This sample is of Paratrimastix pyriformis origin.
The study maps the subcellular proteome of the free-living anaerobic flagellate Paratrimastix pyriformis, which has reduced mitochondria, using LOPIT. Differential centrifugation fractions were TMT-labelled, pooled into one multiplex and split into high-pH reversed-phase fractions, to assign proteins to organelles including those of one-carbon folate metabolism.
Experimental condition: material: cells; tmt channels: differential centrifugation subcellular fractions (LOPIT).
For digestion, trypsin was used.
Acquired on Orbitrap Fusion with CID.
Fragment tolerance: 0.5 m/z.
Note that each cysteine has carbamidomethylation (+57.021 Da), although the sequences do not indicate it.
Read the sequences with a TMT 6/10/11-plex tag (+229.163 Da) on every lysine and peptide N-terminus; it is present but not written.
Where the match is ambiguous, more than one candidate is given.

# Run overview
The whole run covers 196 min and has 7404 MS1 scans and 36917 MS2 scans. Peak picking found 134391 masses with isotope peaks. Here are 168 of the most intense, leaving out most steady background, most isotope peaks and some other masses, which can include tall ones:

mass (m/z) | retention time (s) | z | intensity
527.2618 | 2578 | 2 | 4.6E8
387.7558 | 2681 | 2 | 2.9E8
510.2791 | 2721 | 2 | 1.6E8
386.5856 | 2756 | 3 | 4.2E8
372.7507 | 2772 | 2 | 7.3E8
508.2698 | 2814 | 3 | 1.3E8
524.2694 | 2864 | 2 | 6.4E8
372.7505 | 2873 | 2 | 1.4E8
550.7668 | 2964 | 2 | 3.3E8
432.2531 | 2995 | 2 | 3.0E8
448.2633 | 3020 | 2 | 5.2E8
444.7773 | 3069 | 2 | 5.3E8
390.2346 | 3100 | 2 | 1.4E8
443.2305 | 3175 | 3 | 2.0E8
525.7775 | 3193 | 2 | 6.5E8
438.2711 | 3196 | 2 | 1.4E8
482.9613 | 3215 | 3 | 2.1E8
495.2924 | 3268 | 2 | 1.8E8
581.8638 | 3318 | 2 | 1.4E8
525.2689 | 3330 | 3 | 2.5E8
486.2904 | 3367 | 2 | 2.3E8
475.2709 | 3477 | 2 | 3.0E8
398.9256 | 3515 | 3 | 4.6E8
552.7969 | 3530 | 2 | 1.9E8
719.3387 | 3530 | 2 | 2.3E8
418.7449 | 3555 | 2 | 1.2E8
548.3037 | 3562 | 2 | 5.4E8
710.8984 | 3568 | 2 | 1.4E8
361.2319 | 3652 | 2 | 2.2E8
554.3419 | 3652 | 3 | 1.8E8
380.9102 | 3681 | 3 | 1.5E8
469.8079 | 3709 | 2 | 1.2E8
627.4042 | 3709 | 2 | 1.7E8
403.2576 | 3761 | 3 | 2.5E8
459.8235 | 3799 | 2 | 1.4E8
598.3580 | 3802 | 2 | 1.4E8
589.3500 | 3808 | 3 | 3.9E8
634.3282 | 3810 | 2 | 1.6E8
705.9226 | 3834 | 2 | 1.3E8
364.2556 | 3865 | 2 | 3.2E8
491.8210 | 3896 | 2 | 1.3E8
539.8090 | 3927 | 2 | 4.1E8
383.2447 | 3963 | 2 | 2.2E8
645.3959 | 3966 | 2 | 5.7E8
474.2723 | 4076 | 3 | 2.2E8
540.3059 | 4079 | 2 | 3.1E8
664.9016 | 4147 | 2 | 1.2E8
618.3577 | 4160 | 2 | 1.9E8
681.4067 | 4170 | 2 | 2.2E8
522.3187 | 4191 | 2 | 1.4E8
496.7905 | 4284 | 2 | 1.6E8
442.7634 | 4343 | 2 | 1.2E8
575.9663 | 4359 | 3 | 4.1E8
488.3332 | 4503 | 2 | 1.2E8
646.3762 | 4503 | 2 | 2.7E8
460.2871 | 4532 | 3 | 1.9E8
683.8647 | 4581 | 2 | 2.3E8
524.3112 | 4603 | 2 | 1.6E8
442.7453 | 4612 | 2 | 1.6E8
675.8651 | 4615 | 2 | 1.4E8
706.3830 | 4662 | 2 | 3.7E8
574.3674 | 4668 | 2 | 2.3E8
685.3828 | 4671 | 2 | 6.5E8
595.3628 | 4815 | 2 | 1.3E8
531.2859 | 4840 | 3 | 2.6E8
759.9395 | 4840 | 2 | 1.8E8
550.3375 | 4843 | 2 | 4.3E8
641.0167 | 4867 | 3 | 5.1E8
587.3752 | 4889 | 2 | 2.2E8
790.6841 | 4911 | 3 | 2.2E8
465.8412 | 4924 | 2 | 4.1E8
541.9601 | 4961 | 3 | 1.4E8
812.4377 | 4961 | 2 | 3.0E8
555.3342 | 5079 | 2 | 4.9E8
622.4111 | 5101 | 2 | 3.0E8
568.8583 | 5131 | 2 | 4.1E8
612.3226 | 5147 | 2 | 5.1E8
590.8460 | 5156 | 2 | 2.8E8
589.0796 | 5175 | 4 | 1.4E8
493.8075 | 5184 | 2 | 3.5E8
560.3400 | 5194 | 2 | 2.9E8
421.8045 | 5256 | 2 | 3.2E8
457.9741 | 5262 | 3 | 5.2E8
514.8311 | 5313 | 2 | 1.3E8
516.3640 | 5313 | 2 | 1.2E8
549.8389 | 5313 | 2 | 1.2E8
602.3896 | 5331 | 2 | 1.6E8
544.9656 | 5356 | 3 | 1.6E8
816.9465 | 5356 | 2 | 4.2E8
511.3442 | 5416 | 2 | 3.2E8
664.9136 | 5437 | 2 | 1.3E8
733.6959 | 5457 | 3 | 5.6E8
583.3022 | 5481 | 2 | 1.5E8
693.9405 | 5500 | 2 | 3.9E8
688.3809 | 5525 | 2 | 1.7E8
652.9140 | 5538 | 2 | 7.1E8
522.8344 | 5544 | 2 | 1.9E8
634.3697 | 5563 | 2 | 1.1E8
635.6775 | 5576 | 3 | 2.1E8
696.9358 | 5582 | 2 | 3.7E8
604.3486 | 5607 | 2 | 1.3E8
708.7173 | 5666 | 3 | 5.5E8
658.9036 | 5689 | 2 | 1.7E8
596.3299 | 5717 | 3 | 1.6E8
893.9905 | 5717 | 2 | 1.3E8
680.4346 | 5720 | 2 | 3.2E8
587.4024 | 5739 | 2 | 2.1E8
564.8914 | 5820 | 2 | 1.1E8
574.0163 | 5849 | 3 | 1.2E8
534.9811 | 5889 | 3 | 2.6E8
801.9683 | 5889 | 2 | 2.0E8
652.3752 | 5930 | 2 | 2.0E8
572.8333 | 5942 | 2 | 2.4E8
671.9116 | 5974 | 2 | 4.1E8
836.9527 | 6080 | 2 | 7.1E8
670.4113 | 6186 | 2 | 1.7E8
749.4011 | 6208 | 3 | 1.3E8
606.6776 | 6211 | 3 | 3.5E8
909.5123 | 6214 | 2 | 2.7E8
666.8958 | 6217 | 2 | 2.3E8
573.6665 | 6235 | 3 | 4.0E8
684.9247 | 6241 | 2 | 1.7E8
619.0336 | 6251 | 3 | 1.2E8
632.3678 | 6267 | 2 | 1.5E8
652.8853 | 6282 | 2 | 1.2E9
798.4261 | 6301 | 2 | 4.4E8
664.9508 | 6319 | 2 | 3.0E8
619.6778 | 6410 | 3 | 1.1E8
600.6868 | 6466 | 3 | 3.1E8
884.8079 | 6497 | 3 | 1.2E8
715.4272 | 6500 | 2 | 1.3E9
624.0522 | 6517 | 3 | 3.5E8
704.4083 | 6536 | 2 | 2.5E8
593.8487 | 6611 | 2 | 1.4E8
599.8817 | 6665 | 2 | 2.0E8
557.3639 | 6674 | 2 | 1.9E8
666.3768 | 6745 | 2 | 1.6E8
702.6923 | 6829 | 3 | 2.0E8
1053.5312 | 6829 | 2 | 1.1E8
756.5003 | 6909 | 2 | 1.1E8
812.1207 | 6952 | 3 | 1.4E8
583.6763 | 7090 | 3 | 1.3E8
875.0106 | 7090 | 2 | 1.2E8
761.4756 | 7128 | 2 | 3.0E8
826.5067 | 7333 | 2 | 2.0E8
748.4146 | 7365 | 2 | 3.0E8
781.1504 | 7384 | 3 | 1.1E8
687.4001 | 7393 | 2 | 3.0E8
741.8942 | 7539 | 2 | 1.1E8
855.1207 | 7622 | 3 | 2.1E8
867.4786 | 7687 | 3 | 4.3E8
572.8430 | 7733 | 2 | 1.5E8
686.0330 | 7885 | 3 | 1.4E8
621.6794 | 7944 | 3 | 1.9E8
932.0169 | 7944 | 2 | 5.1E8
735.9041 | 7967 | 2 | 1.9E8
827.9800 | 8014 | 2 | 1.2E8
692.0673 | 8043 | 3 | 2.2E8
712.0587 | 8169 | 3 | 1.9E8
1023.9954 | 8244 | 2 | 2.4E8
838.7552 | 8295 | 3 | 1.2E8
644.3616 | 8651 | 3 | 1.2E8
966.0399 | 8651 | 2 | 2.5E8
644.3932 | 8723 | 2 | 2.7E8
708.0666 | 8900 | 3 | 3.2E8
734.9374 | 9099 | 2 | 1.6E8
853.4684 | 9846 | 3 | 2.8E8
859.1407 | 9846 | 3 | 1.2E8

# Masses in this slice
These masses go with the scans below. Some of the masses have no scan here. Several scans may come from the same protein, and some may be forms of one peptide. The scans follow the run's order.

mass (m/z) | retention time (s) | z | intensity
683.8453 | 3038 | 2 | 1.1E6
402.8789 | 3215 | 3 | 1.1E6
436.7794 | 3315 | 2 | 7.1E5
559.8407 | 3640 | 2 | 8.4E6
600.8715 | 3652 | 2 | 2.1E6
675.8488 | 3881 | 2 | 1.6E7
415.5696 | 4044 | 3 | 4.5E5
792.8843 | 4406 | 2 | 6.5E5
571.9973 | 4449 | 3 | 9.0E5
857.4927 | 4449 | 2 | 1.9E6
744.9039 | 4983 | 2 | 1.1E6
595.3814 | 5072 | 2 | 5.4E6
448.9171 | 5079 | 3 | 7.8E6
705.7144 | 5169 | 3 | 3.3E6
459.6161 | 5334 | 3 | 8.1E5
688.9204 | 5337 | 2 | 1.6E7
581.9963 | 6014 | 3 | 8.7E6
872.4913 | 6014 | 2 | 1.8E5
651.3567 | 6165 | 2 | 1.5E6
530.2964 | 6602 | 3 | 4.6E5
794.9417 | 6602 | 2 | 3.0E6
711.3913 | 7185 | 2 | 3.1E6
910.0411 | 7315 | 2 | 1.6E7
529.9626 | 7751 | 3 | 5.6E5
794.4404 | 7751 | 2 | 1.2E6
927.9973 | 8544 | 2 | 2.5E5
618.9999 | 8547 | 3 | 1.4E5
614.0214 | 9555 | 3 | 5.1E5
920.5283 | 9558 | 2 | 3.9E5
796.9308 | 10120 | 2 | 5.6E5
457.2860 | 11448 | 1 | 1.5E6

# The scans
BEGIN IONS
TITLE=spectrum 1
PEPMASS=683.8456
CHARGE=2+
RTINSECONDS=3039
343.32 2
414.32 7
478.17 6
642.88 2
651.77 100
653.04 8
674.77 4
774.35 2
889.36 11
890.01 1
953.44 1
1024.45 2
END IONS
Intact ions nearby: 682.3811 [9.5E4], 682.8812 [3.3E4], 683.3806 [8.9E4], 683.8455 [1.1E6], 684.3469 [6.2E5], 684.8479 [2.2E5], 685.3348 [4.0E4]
ID: LASGSEDGM[Oxidation]VR
Conf.: 0.90
Fragment ions: 478.17 y4, 343.32 b1, 414.32 b2, 774.35 b6, 889.36 b7, 674.77 p-H2O++

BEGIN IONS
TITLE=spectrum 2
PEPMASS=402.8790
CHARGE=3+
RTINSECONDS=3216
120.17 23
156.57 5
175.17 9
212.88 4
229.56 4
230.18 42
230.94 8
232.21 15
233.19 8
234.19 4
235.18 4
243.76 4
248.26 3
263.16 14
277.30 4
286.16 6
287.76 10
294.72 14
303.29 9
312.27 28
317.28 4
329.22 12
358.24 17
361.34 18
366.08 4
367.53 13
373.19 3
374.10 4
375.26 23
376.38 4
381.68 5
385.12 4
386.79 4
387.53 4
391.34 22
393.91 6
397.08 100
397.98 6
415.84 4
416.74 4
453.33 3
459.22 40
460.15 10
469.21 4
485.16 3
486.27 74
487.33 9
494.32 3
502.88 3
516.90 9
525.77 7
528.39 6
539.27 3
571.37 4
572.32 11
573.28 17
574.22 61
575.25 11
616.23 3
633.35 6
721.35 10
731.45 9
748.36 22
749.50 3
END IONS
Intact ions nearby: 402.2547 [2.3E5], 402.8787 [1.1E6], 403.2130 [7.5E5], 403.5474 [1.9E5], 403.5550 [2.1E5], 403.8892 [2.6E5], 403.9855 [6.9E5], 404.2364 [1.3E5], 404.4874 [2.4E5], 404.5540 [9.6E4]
ID: QQFDFHR
Conf.: 0.99
Fragment ions: 175.17 y1, 312.27 y2, 459.22 y3, 230.18 y3++, 574.22 y4, 287.76 y4++, 721.35 y5, 361.34 y5++, 358.24 b1, 486.27 b2, 633.35 b3, 748.36 b4, 516.90 b6++, 397.08 p-H2O+++, 120.17 immonium F, 460.15 y3 isotope, 487.33 b2 isotope, 575.25 y4 isotope, 749.50 b4 isotope

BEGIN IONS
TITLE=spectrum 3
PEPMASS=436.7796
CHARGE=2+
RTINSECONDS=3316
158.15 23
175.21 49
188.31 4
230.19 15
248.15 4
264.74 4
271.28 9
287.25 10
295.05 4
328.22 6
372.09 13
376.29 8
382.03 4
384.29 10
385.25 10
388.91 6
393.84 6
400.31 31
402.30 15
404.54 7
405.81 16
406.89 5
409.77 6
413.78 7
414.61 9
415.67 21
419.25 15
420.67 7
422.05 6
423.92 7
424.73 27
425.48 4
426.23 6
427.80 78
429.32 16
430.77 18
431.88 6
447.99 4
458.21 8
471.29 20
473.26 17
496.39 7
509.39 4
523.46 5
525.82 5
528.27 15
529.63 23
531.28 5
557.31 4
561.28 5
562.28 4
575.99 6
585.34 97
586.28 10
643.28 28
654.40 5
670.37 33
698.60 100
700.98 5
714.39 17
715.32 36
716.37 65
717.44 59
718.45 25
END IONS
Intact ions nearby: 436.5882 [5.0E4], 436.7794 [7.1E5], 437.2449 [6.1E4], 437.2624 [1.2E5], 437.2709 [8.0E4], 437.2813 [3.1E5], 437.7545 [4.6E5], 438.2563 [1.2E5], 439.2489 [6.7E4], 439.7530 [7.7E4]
ID: GIAGGLR
Conf.: 0.90
Fragment ions: 175.21 y1, 402.30 y4, 473.26 y5, 287.25 b1, 400.31 b2, 471.29 b3, 528.27 b4, 585.34 b5, 158.15 y1-NH3, 271.28 y2-NH3, 328.22 y3-NH3, 427.80 p-H2O++

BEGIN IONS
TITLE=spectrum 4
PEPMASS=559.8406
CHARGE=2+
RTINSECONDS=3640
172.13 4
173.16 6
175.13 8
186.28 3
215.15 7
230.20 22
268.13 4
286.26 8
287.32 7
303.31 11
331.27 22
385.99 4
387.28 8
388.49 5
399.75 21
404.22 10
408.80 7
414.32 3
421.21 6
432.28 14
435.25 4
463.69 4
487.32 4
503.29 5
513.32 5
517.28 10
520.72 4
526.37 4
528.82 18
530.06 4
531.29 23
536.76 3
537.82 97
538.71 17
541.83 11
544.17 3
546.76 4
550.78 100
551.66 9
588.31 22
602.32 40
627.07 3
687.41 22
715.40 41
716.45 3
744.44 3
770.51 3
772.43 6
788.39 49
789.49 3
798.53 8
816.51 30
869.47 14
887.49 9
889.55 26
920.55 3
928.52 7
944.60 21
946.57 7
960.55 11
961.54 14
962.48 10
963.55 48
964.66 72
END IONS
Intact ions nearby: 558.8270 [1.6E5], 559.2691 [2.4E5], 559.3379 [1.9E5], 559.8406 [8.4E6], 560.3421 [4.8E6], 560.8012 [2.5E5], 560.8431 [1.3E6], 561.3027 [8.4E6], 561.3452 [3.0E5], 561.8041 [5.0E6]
ID: TTVALTAGR
Conf.: 0.99
Fragment ions: 175.13 y1, 517.28 y5, 588.31 y6, 687.41 y7, 788.39 y8, 331.27 b1, 432.28 b2, 531.29 b3, 602.32 b4, 715.40 b5, 816.51 b6, 887.49 b7, 944.60 b8, 215.15 y2-NH3, 387.28 y4-NH3, 770.51 y8-H2O, 414.32 b2-H2O, 513.32 b3-H2O, 798.53 b6-H2O, 869.47 b7-H2O, 503.29 a3, 303.31 a1 or y3, 404.22 y4 or a2, 550.78 p-H2O++, 716.45 b5 isotope, 789.49 y8 isotope

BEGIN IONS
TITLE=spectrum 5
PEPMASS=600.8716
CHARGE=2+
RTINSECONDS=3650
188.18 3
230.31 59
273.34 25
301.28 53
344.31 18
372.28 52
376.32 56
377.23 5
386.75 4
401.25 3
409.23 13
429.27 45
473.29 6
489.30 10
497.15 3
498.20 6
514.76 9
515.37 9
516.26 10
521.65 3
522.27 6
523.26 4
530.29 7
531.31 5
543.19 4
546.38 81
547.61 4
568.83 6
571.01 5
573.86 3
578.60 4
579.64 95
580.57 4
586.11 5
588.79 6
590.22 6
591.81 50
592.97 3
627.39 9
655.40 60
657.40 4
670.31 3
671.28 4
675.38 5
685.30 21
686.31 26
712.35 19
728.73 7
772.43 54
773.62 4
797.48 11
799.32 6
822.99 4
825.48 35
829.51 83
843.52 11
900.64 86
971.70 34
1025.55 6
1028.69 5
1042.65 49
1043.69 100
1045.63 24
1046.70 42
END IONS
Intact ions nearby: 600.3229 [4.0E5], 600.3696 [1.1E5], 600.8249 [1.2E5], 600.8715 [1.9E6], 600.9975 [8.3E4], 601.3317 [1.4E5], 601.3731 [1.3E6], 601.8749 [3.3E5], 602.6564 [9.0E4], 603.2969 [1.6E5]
ID: AAGPEGIK
Conf.: 0.99
Fragment ions: 376.32 y1, 489.30 y2, 546.38 y3, 675.38 y4, 772.43 y5, 386.75 y5++, 829.51 y6, 900.64 y7, 301.28 b1, 372.28 b2, 429.27 b3, 655.40 b5, 712.35 b6, 825.48 b7, 657.40 y4-H2O, 273.34 a1, 344.31 a2, 401.25 a3, 627.39 a5, 797.48 a7, 591.81 p-H2O++, 377.23 y1 isotope, 773.62 y5 isotope

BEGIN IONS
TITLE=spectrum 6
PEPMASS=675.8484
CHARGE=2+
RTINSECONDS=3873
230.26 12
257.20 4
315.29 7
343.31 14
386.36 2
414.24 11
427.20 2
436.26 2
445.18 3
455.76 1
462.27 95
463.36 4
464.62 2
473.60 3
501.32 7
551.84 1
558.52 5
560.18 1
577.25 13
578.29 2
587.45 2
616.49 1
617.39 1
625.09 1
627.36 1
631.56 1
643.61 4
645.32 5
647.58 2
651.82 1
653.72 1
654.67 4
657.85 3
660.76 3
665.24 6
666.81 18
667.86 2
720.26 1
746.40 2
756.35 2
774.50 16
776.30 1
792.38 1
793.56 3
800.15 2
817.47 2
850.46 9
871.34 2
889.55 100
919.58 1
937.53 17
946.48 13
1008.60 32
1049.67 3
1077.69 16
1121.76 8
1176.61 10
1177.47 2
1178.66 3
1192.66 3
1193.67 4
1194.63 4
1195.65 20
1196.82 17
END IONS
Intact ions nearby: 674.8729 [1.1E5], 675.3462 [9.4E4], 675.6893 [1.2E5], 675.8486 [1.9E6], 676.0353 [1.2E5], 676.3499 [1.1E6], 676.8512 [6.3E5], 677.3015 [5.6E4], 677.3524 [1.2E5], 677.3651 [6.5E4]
Against scan 1, this peptide measures about 15.99 Da lighter. Recurring here: scan 1's b1, b2, b6 and b7. Moved by the same mass: that scan's y4 to 462.27.
ID: LASGSEDGMVR
Conf.: 0.99
Fragment ions: 462.27 y4, 577.25 y5, 793.56 y7, 850.46 y8, 937.53 y9, 1008.60 y10, 343.31 b1, 414.24 b2, 501.32 b3, 558.52 b4, 645.32 b5, 774.50 b6, 889.55 b7, 946.48 b8, 1077.69 b9, 1176.61 b10, 257.20 y2-NH3, 445.18 y4-NH3, 315.29 a1, 386.36 a2, 746.40 a6, 1049.67 a9, 666.81 p-H2O++, 463.36 y4 isotope, 578.29 y5 isotope, 1177.47 b10 isotope

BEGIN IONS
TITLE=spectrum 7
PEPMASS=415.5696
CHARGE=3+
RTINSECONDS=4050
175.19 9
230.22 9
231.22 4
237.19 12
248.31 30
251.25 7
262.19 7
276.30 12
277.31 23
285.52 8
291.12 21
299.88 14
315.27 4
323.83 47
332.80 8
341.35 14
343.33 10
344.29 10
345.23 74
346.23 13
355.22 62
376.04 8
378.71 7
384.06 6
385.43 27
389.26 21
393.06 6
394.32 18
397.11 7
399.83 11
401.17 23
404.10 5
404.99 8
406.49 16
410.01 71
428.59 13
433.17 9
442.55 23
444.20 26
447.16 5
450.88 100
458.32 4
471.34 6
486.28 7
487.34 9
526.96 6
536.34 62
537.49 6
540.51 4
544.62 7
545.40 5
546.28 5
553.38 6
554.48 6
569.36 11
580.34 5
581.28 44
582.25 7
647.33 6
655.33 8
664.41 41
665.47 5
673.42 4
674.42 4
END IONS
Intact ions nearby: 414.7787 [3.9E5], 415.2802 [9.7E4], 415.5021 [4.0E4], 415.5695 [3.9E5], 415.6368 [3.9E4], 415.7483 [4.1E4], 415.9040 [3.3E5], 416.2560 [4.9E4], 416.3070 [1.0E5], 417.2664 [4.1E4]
ID: DVHQFLTR
Conf.: 0.99
Fragment ions: 175.19 y1, 276.30 y2, 389.26 y3, 536.34 y4, 664.41 y5, 332.80 y5++, 401.17 y6++, 450.88 y7++, 345.23 b1, 444.20 b2, 581.28 b3, 291.12 b3++, 355.22 b4++, 553.38 a3, 537.49 y4 isotope, 582.25 b3 isotope, 665.47 y5 isotope

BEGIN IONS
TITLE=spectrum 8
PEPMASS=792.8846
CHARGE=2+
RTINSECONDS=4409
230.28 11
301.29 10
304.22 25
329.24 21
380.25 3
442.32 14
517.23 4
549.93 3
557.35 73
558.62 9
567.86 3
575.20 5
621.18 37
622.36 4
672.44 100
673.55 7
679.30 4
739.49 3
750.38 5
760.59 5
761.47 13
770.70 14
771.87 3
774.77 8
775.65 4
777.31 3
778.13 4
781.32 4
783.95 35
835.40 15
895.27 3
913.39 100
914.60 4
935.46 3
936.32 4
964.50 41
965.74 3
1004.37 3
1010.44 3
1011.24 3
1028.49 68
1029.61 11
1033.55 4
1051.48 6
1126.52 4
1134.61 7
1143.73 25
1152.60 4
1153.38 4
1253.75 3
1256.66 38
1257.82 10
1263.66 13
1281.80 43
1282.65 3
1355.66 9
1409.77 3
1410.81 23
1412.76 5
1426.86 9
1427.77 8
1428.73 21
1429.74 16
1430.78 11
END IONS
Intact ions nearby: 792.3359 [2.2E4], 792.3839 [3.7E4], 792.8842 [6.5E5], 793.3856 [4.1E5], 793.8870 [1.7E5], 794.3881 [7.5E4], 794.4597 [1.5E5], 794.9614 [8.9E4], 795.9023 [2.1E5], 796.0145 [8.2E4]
ID: VIDDYESTEER
Conf.: 0.99
Fragment ions: 304.22 y2, 621.18 y5, 750.38 y6, 913.39 y7, 1028.49 y8, 1256.66 y10, 329.24 b1, 442.32 b2, 557.35 b3, 672.44 b4, 835.40 b5, 964.50 b6, 1051.48 b7, 1152.60 b8, 1281.80 b9, 1410.81 b10, 517.23 y4-NH3, 1010.44 y8-H2O, 1126.52 y9-NH3, 1033.55 b7-H2O, 1134.61 b8-H2O, 1263.66 b9-H2O, 301.29 a1, 783.95 p-H2O++, 622.36 y5 isotope, 673.55 b4 isotope, 1029.61 y8 isotope, 1257.82 y10 isotope, 1282.65 b9 isotope

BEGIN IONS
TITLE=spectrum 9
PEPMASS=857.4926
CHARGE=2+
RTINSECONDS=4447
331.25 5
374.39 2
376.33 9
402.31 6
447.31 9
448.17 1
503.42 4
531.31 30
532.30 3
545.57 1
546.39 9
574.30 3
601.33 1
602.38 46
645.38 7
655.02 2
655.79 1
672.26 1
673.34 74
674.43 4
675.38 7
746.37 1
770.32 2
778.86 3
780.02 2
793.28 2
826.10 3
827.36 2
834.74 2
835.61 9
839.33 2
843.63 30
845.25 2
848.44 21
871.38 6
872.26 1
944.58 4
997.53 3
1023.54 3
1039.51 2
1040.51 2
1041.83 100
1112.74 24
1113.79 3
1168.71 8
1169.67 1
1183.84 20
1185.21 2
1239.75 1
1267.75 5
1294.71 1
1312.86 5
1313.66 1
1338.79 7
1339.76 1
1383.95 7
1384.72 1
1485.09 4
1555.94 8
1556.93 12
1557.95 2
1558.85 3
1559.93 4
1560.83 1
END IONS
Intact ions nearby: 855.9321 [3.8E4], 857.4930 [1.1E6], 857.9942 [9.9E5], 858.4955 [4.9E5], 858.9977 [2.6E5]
ID: TAEAAPTPAEVAK
Conf.: 0.99
Fragment ions: 376.33 y1, 447.31 y2, 546.39 y3, 675.38 y4, 843.63 y6, 944.58 y7, 1041.83 y8, 1112.74 y9, 1183.84 y10, 1312.86 y11, 1383.95 y12, 331.25 b1, 402.31 b2, 531.31 b3, 602.38 b4, 673.34 b5, 770.32 b6, 871.38 b7, 1039.51 b9, 1168.71 b10, 1267.75 b11, 1338.79 b12, 1023.54 y8-H2O, 503.42 a3, 574.30 a4, 645.38 a5, 848.44 p-H2O++, 448.17 y2 isotope, 532.30 b3 isotope, 674.43 b5 isotope, 872.26 b7 isotope, 1040.51 b9 isotope, 1113.79 y9 isotope, 1169.67 b10 isotope, 1339.76 b12 isotope

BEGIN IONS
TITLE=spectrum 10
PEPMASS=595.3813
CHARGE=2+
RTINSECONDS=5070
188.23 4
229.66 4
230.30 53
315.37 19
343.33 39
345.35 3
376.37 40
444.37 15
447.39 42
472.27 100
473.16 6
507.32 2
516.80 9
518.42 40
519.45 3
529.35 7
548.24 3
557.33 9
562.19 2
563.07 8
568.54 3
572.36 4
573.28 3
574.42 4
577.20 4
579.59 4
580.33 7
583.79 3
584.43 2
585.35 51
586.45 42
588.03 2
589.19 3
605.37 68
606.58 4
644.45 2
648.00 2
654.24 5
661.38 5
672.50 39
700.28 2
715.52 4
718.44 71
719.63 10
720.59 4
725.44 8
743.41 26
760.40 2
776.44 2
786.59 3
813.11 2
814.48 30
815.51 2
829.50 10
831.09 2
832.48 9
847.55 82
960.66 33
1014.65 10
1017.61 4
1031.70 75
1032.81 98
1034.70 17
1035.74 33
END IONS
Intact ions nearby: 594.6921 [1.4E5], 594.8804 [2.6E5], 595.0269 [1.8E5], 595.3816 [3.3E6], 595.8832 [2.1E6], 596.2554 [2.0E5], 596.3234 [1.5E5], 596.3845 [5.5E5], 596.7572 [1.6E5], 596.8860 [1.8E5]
ID: LELSAAK
Conf.: 0.99
Fragment ions: 376.37 y1, 447.39 y2, 518.42 y3, 605.37 y4, 718.44 y5, 847.55 y6, 343.33 b1, 472.27 b2, 585.35 b3, 672.50 b4, 743.41 b5, 814.48 b6, 829.50 y6-H2O, 725.44 b5-H2O, 315.37 a1, 444.37 a2, 557.33 a3, 644.45 a4, 715.52 a5, 473.16 b2 isotope, 519.45 y3 isotope, 719.63 y5 isotope, 815.51 b6 isotope

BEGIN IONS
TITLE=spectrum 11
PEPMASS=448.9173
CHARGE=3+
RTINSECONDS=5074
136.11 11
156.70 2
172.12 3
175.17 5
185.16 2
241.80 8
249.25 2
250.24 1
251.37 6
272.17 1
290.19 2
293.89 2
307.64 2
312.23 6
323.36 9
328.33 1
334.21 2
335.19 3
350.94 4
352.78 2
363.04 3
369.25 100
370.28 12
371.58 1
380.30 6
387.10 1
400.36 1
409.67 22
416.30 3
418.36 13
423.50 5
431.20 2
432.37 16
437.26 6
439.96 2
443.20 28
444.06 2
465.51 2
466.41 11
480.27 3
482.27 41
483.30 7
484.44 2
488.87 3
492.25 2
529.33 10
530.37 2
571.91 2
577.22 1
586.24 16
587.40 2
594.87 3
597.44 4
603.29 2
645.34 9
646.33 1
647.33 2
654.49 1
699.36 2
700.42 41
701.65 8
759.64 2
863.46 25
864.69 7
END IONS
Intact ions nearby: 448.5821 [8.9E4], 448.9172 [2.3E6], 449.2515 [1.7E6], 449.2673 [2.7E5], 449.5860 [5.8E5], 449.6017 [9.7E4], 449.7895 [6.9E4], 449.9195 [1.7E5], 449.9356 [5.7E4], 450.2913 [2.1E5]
ID: WIGNYLGHR
Conf.: 0.99
Fragment ions: 175.17 y1, 312.23 y2, 369.25 y3, 185.16 y3++, 482.27 y4, 241.80 y4++, 645.34 y5, 323.36 y5++, 380.30 y6++, 416.30 b1, 529.33 b2, 700.42 b4, 350.94 b4++, 863.46 b5, 432.37 b5++, 488.87 b6++, 586.24 b3 or b8++, 443.20 p-H2O+++, 136.11 immonium Y, 370.28 y3 isotope, 483.30 y4 isotope, 530.37 b2 isotope, 646.33 y5 isotope

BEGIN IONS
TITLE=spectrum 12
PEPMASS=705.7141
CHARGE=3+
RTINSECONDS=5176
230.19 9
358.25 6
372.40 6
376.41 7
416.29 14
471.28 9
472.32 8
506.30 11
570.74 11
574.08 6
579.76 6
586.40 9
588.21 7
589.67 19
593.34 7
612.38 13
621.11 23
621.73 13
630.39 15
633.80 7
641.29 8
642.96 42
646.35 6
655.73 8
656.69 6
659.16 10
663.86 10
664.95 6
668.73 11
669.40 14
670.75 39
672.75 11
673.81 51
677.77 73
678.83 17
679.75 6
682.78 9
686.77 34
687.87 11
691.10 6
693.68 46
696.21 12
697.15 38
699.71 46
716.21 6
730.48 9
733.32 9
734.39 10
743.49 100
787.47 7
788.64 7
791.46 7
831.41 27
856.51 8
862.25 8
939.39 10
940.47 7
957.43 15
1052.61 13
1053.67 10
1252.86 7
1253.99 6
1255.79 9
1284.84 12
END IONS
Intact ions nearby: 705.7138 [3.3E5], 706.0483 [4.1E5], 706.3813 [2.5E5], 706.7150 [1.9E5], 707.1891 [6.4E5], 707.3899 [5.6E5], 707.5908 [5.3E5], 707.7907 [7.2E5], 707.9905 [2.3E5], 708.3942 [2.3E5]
ID: unidentified

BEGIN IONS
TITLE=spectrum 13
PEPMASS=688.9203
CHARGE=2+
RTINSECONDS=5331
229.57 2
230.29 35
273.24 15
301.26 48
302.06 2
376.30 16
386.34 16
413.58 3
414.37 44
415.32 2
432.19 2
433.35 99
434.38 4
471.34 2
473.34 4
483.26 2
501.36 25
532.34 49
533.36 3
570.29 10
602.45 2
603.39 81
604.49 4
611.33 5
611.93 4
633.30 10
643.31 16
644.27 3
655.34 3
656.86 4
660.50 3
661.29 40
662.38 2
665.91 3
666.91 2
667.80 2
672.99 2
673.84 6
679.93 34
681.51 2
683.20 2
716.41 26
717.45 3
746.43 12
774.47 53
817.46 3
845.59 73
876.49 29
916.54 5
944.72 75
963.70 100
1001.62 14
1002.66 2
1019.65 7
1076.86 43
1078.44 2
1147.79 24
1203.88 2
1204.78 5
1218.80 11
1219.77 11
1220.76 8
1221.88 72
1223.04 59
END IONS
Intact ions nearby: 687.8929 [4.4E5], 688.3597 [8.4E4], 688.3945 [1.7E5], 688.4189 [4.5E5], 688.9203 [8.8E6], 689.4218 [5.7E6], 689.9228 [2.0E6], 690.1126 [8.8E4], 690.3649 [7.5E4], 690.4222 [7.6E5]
ID: AISCIAVGK
Conf.: 0.99
Fragment ions: 376.30 y1, 433.35 y2, 532.34 y3, 603.39 y4, 716.41 y5, 876.49 y6, 963.70 y7, 1076.86 y8, 301.26 b1, 414.37 b2, 501.36 b3, 661.29 b4, 774.47 b5, 845.59 b6, 944.72 b7, 1001.62 b8, 483.26 b3-H2O, 643.31 b4-H2O, 273.24 a1, 386.34 a2, 473.34 a3, 746.43 a5, 817.46 a6, 916.54 a7, 679.93 p-H2O++, 434.38 y2 isotope, 533.36 y3 isotope, 604.49 y4 isotope, 644.27 b4-H2O isotope, 662.38 b4 isotope, 717.45 y5 isotope, 1002.66 b8 isotope

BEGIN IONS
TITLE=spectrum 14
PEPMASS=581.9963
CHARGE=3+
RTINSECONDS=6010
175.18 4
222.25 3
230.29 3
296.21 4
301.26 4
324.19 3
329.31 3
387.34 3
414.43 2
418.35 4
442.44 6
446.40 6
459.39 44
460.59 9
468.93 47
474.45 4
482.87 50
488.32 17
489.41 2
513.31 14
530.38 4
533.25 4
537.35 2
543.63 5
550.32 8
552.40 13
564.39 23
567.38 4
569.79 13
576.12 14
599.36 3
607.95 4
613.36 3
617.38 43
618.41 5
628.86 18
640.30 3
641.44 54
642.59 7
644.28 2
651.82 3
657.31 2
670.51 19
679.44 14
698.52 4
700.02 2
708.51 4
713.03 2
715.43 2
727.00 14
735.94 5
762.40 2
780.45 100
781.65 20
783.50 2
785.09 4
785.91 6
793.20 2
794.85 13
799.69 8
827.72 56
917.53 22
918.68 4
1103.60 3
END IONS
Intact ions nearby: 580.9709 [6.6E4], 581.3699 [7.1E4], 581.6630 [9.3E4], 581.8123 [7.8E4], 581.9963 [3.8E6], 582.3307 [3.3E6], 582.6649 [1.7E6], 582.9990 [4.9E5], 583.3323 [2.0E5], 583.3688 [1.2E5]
ID: VLAQWHYETIVR
Conf.: 0.99
Fragment ions: 175.18 y1, 387.34 y3, 488.32 y4, 617.38 y5, 780.45 y6, 917.53 y7, 459.39 y7++, 1103.60 y8, 552.40 y8++, 651.82 y10++, 708.51 y11++, 329.31 b1, 442.44 b2, 513.31 b3, 641.44 b4, 827.72 b5, 482.87 b6++, 564.39 b7++, 628.86 b8++, 679.44 b9++, 735.94 b10++, 599.36 y5-H2O, 762.40 y6-H2O, 670.51 b9-H2O++, 727.00 b10-H2O++, 301.26 a1, 576.12 p-H2O+++, 489.41 y4 isotope, 618.41 y5 isotope, 642.59 b4 isotope, 781.65 y6 isotope, 918.68 y7 isotope

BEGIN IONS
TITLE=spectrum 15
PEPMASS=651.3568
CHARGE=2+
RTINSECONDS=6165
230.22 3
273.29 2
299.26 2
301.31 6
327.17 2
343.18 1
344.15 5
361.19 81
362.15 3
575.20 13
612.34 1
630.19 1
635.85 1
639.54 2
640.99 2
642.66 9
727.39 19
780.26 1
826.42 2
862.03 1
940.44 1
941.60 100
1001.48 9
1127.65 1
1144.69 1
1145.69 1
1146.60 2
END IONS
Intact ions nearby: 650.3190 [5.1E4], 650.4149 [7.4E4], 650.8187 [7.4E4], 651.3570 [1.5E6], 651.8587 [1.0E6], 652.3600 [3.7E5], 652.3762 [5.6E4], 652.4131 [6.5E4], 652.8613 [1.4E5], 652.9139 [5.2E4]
ID: APTLDVDWR
Conf.: 0.99
Fragment ions: 361.19 y2, 575.20 y4, 1001.48 y8, 301.31 b1, 612.34 b4, 727.39 b5, 826.42 b6, 941.60 b7, 1127.65 b8, 343.18 y2-H2O, 344.15 y2-NH3, 273.29 a1, 642.66 p-H2O++, 362.15 y2 isotope

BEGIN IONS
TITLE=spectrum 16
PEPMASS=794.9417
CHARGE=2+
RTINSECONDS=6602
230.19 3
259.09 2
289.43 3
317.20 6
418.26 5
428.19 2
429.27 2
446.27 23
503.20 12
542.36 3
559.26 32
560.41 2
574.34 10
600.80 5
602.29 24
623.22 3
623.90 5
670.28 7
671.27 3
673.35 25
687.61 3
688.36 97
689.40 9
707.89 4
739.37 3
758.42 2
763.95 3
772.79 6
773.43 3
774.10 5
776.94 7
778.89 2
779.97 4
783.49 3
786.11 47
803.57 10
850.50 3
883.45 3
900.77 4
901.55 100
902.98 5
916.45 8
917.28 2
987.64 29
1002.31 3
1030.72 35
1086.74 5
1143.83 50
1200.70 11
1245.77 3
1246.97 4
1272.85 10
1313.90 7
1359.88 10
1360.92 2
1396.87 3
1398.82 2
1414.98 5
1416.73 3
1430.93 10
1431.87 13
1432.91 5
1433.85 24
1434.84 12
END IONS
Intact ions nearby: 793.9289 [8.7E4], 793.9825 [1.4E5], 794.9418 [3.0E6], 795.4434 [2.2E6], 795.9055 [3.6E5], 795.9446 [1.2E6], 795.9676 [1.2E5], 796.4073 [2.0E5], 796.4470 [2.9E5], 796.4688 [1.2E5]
ID: SEGVALDELGLTR
Conf.: 0.99
Fragment ions: 559.26 y5, 688.36 y6, 803.57 y7, 916.45 y8, 987.64 y9, 1086.74 y10, 1143.83 y11, 1272.85 y12, 317.20 b1, 503.20 b3, 602.29 b4, 673.35 b5, 901.55 b7, 1030.72 b8, 1200.70 b10, 1313.90 b11, 1414.98 b12, 259.09 y2-NH3, 542.36 y5-NH3, 670.28 y6-H2O, 883.45 b7-H2O, 1396.87 b12-H2O, 289.43 a1, 418.26 a2, 574.34 a4, 446.27 y4 or b2, 786.11 p-H2O++, 560.41 y5 isotope, 671.27 y6-H2O isotope, 689.40 y6 isotope, 917.28 y8 isotope

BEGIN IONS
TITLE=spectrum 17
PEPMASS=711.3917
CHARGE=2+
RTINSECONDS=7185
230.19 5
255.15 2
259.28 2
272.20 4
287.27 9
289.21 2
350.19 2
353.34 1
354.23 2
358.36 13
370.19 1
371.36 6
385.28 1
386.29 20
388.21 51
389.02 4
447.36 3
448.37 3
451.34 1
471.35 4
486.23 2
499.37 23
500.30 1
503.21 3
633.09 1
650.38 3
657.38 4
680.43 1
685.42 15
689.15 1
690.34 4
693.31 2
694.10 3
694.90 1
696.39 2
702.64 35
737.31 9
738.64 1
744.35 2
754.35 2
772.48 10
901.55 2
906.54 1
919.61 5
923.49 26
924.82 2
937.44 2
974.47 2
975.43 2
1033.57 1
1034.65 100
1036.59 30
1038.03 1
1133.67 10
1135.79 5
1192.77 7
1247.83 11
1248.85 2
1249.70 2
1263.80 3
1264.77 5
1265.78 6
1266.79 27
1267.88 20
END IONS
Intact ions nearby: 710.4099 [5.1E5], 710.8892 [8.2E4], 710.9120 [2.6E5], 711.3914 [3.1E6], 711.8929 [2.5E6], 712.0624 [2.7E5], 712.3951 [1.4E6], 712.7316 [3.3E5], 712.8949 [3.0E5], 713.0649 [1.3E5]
ID: GVIWSFDVNR
Conf.: 0.99
Fragment ions: 289.21 y2, 388.21 y3, 503.21 y4, 650.38 y5, 737.31 y6, 923.49 y7, 1036.59 y8, 287.27 b1, 386.29 b2, 499.37 b3, 685.42 b4, 772.48 b5, 919.61 b6, 1034.65 b7, 1133.67 b8, 1247.83 b9, 272.20 y2-NH3, 371.36 y3-NH3, 754.35 b5-H2O, 901.55 b6-H2O, 259.28 a1, 358.36 a2, 471.35 a3, 657.38 a4, 702.64 p-H2O++, 389.02 y3 isotope, 500.30 b3 isotope, 1248.85 b9 isotope

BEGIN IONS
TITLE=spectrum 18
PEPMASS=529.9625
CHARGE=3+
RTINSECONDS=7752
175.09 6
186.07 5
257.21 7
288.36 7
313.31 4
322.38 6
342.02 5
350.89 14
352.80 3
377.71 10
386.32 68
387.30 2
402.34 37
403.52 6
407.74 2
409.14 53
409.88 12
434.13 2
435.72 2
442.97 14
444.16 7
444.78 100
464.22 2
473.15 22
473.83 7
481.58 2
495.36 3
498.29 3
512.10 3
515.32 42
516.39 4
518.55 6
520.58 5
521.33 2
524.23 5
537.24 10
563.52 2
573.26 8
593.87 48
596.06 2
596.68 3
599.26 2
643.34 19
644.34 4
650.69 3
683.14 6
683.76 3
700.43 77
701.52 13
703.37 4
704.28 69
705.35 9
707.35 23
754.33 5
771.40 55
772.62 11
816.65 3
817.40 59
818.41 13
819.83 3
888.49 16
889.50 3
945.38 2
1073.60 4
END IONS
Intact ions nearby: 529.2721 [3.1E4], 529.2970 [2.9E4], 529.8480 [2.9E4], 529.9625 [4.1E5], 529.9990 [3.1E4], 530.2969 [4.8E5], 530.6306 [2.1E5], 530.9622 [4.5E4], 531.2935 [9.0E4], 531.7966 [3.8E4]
ID: LDDMIAGQLNLR
Conf.: 0.99
Fragment ions: 175.09 y1, 402.34 y3, 515.32 y4, 643.34 y5, 700.43 y6, 350.89 y6++, 771.40 y7, 386.32 y7++, 442.97 y8++, 573.26 b3, 704.28 b4, 817.40 b5, 888.49 b6, 444.78 b6++, 945.38 b7, 473.15 b7++, 1073.60 b8, 537.24 b8++, 593.87 b9++, 707.35 b11++, 498.29 y4-NH3, 435.72 b6-H2O++, 464.22 b7-H2O++, 377.71 y7-NH3++ or y7-H2O++, 403.52 y3 isotope, 516.39 y4 isotope, 644.34 y5 isotope, 701.52 y6 isotope, 705.35 b4 isotope, 818.41 b5 isotope, 889.50 b6 isotope

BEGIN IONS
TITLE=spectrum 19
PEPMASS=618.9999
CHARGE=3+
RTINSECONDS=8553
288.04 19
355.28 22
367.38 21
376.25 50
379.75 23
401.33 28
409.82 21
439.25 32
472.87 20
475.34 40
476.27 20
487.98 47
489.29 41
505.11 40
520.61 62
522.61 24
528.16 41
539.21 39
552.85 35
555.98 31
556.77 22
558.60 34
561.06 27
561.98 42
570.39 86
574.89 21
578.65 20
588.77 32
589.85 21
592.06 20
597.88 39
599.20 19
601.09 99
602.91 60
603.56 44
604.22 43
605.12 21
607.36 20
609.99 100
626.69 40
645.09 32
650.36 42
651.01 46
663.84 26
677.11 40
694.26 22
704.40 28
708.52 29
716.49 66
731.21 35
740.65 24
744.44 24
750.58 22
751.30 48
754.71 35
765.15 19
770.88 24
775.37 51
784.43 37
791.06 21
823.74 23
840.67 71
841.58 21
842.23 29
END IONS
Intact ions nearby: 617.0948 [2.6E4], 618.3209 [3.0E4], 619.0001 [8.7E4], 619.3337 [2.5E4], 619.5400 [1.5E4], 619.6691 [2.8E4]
ID: SVAYTCEVLDSILR
Conf.: 0.90
Fragment ions: 288.04 y2, 401.33 y3, 716.49 y6, 472.87 y8++, 552.85 y9++, 650.36 b4, 751.30 b5, 520.61 b7++, 570.39 b8++, 626.69 b9++, 784.43 b12++, 603.56 y10++ or y5

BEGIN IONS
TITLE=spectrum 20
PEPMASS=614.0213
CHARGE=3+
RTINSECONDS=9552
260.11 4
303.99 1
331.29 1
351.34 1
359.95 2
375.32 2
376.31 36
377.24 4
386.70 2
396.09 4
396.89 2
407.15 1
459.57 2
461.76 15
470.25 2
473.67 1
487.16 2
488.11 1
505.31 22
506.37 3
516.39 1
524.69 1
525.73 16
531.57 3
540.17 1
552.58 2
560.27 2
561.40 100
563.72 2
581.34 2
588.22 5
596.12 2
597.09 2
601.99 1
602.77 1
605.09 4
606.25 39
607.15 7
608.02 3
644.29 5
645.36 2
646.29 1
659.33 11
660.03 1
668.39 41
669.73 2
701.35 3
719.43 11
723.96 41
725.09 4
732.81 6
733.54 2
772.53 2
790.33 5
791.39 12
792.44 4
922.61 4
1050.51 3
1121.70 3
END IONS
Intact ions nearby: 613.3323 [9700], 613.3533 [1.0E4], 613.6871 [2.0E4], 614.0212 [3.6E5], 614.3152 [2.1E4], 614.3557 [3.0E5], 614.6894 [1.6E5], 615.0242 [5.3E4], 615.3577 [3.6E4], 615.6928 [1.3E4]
ID: AVMLFMQAITEK
Conf.: 0.99
Fragment ions: 376.31 y1, 505.31 y2, 606.25 y3, 719.43 y4, 790.33 y5, 644.29 b4, 791.39 b5, 922.61 b6, 461.76 b6++, 1050.51 b7, 1121.70 b8, 561.40 b8++, 668.39 b10++, 732.81 b11++, 701.35 y4-H2O, 659.33 b10-H2O++, 723.96 b11-H2O++, 525.73 b7++ or y7++, 377.24 y1 isotope, 506.37 y2 isotope, 607.15 y3 isotope, 645.36 b4 isotope, 792.44 b5 isotope

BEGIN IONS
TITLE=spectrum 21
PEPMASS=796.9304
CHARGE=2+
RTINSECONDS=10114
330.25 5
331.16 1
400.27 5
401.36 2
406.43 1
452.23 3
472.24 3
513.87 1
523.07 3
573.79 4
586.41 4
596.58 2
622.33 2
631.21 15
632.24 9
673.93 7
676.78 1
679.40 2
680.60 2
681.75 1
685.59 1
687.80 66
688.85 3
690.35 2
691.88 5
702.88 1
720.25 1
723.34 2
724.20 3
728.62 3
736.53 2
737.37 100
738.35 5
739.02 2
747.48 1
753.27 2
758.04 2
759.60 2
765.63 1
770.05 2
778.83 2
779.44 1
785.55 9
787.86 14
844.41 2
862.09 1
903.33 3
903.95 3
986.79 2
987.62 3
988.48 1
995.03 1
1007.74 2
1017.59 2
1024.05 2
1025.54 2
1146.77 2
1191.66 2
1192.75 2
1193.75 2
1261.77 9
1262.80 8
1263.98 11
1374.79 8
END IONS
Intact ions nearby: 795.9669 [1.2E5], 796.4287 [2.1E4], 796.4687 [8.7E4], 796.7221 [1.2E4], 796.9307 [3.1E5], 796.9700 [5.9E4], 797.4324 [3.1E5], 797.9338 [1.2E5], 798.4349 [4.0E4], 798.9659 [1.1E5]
ID: AVWGFLNEDIVT
Conf.: 0.90
Fragment ions: 690.35 y6, 400.27 b2, 586.41 b3, 1017.59 b7, 1261.77 b9, 1374.79 b10, 785.55 y7-H2O, 787.86 p-H2O++, 401.36 b2 isotope, 1262.80 b9 isotope

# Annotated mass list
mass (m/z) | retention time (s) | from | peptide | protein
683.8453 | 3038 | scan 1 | LASGSEDGM[Oxidation]VR | Serine-threonine kinase receptor-associated protein (A0ABQ8UG32)
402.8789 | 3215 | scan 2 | QQFDFHR | Transducin family protein / WD-40 repeat family protein (A0ABQ8UMS8)
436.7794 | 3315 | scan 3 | GIAGGLR | Uncharacterized protein (A0ABQ8UT47)
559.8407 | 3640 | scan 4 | TTVALTAGR | RNA cytidine acetyltransferase (A0ABQ8UW18)
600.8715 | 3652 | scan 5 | AAGPEGIK | Penicillin acylase 2 (A0ABQ8UCX8)
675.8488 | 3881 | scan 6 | LASGSEDGMVR | Serine-threonine kinase receptor-associated protein (A0ABQ8UG32)
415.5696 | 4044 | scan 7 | DVHQFLTR | Uncharacterized protein (A0ABQ8UT47)
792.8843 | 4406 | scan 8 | VIDDYESTEER | Signal recognition particle-docking protein FtsY (A0ABQ8UGN3)
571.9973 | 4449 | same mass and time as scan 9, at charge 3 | TAEAAPTPAEVAK | Uncharacterized protein (A0ABQ8UR10)
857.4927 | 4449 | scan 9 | TAEAAPTPAEVAK | Uncharacterized protein (A0ABQ8UR10)
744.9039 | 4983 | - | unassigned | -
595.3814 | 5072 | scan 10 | LELSAAK | Uncharacterized protein (A0ABQ8UR10)
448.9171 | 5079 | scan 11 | WIGNYLGHR | Serine-threonine kinase receptor-associated protein (A0ABQ8UG32)
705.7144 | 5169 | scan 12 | unassigned | -
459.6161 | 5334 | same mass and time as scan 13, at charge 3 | AISCIAVGK | Serine-threonine kinase receptor-associated protein (A0ABQ8UG32)
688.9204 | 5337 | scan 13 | AISCIAVGK | Serine-threonine kinase receptor-associated protein (A0ABQ8UG32)
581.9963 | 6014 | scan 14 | VLAQWHYETIVR | Serine-threonine kinase receptor-associated protein (A0ABQ8UG32)
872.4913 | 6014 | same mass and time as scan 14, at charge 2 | VLAQWHYETIVR | Serine-threonine kinase receptor-associated protein (A0ABQ8UG32)
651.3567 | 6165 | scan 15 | APTLDVDWR | Transducin family protein / WD-40 repeat family protein (A0ABQ8UMS8)
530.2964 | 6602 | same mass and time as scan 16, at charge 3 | SEGVALDELGLTR | DNA-directed RNA polymerases I, II, and III subunit RPABC5 (A0ABQ8UX56)
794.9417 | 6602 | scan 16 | SEGVALDELGLTR | DNA-directed RNA polymerases I, II, and III subunit RPABC5 (A0ABQ8UX56)
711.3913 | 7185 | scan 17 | GVIWSFDVNR | Serine-threonine kinase receptor-associated protein (A0ABQ8UG32)
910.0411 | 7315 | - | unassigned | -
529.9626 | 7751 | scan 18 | LDDMIAGQLNLR | Penicillin acylase 2 (A0ABQ8UCX8)
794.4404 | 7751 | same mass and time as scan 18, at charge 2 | LDDMIAGQLNLR | Penicillin acylase 2 (A0ABQ8UCX8)
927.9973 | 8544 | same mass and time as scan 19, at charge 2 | SVAYTCEVLDSILR | Uncharacterized protein (A0ABQ8UT47)
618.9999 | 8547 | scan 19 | SVAYTCEVLDSILR | Uncharacterized protein (A0ABQ8UT47)
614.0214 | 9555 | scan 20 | AVMLFMQAITEK | RNA cytidine acetyltransferase (A0ABQ8UW18)
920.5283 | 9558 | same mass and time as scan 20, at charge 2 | AVMLFMQAITEK | RNA cytidine acetyltransferase (A0ABQ8UW18)
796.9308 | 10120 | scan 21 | AVWGFLNEDIVT | Serine-threonine kinase receptor-associated protein (A0ABQ8UG32)
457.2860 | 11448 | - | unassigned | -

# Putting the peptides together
- Scans 1, 6, 11, 13, 14, 17 and 21: 6 peptides of Serine-threonine kinase receptor-associated protein (PAPYR_8523, A0ABQ8UG32). These scans cover residues 66-84, 108-119, 177-188, 215-223 and 290-300 of its 360 residues.
- Scans 2 and 15: 2 peptides of Transducin family protein / WD-40 repeat family protein (PAPYR_3834, A0ABQ8UMS8). These scans cover residues 327-342 of its 538 residues.
- Scans 3, 7 and 19: 3 peptides of Uncharacterized protein (PAPYR_921, A0ABQ8UT47). These scans cover residues 559-566, 600-613 and 1066-1072 of its 1983 residues.
- Scans 4 and 20: 2 peptides of RNA cytidine acetyltransferase (PAPYR_794, A0ABQ8UW18). These scans cover residues 254-265 and 269-277 of its 647 residues.
- Scans 5 and 18: 2 peptides of Penicillin acylase 2 (PAPYR_10525, A0ABQ8UCX8). These scans cover residues 907-926 of its 1042 residues.
- Scans 9 and 10: 2 peptides of Uncharacterized protein (PAPYR_4181, A0ABQ8UR10). These scans cover residues 4-10 and 100-112 of its 230 residues.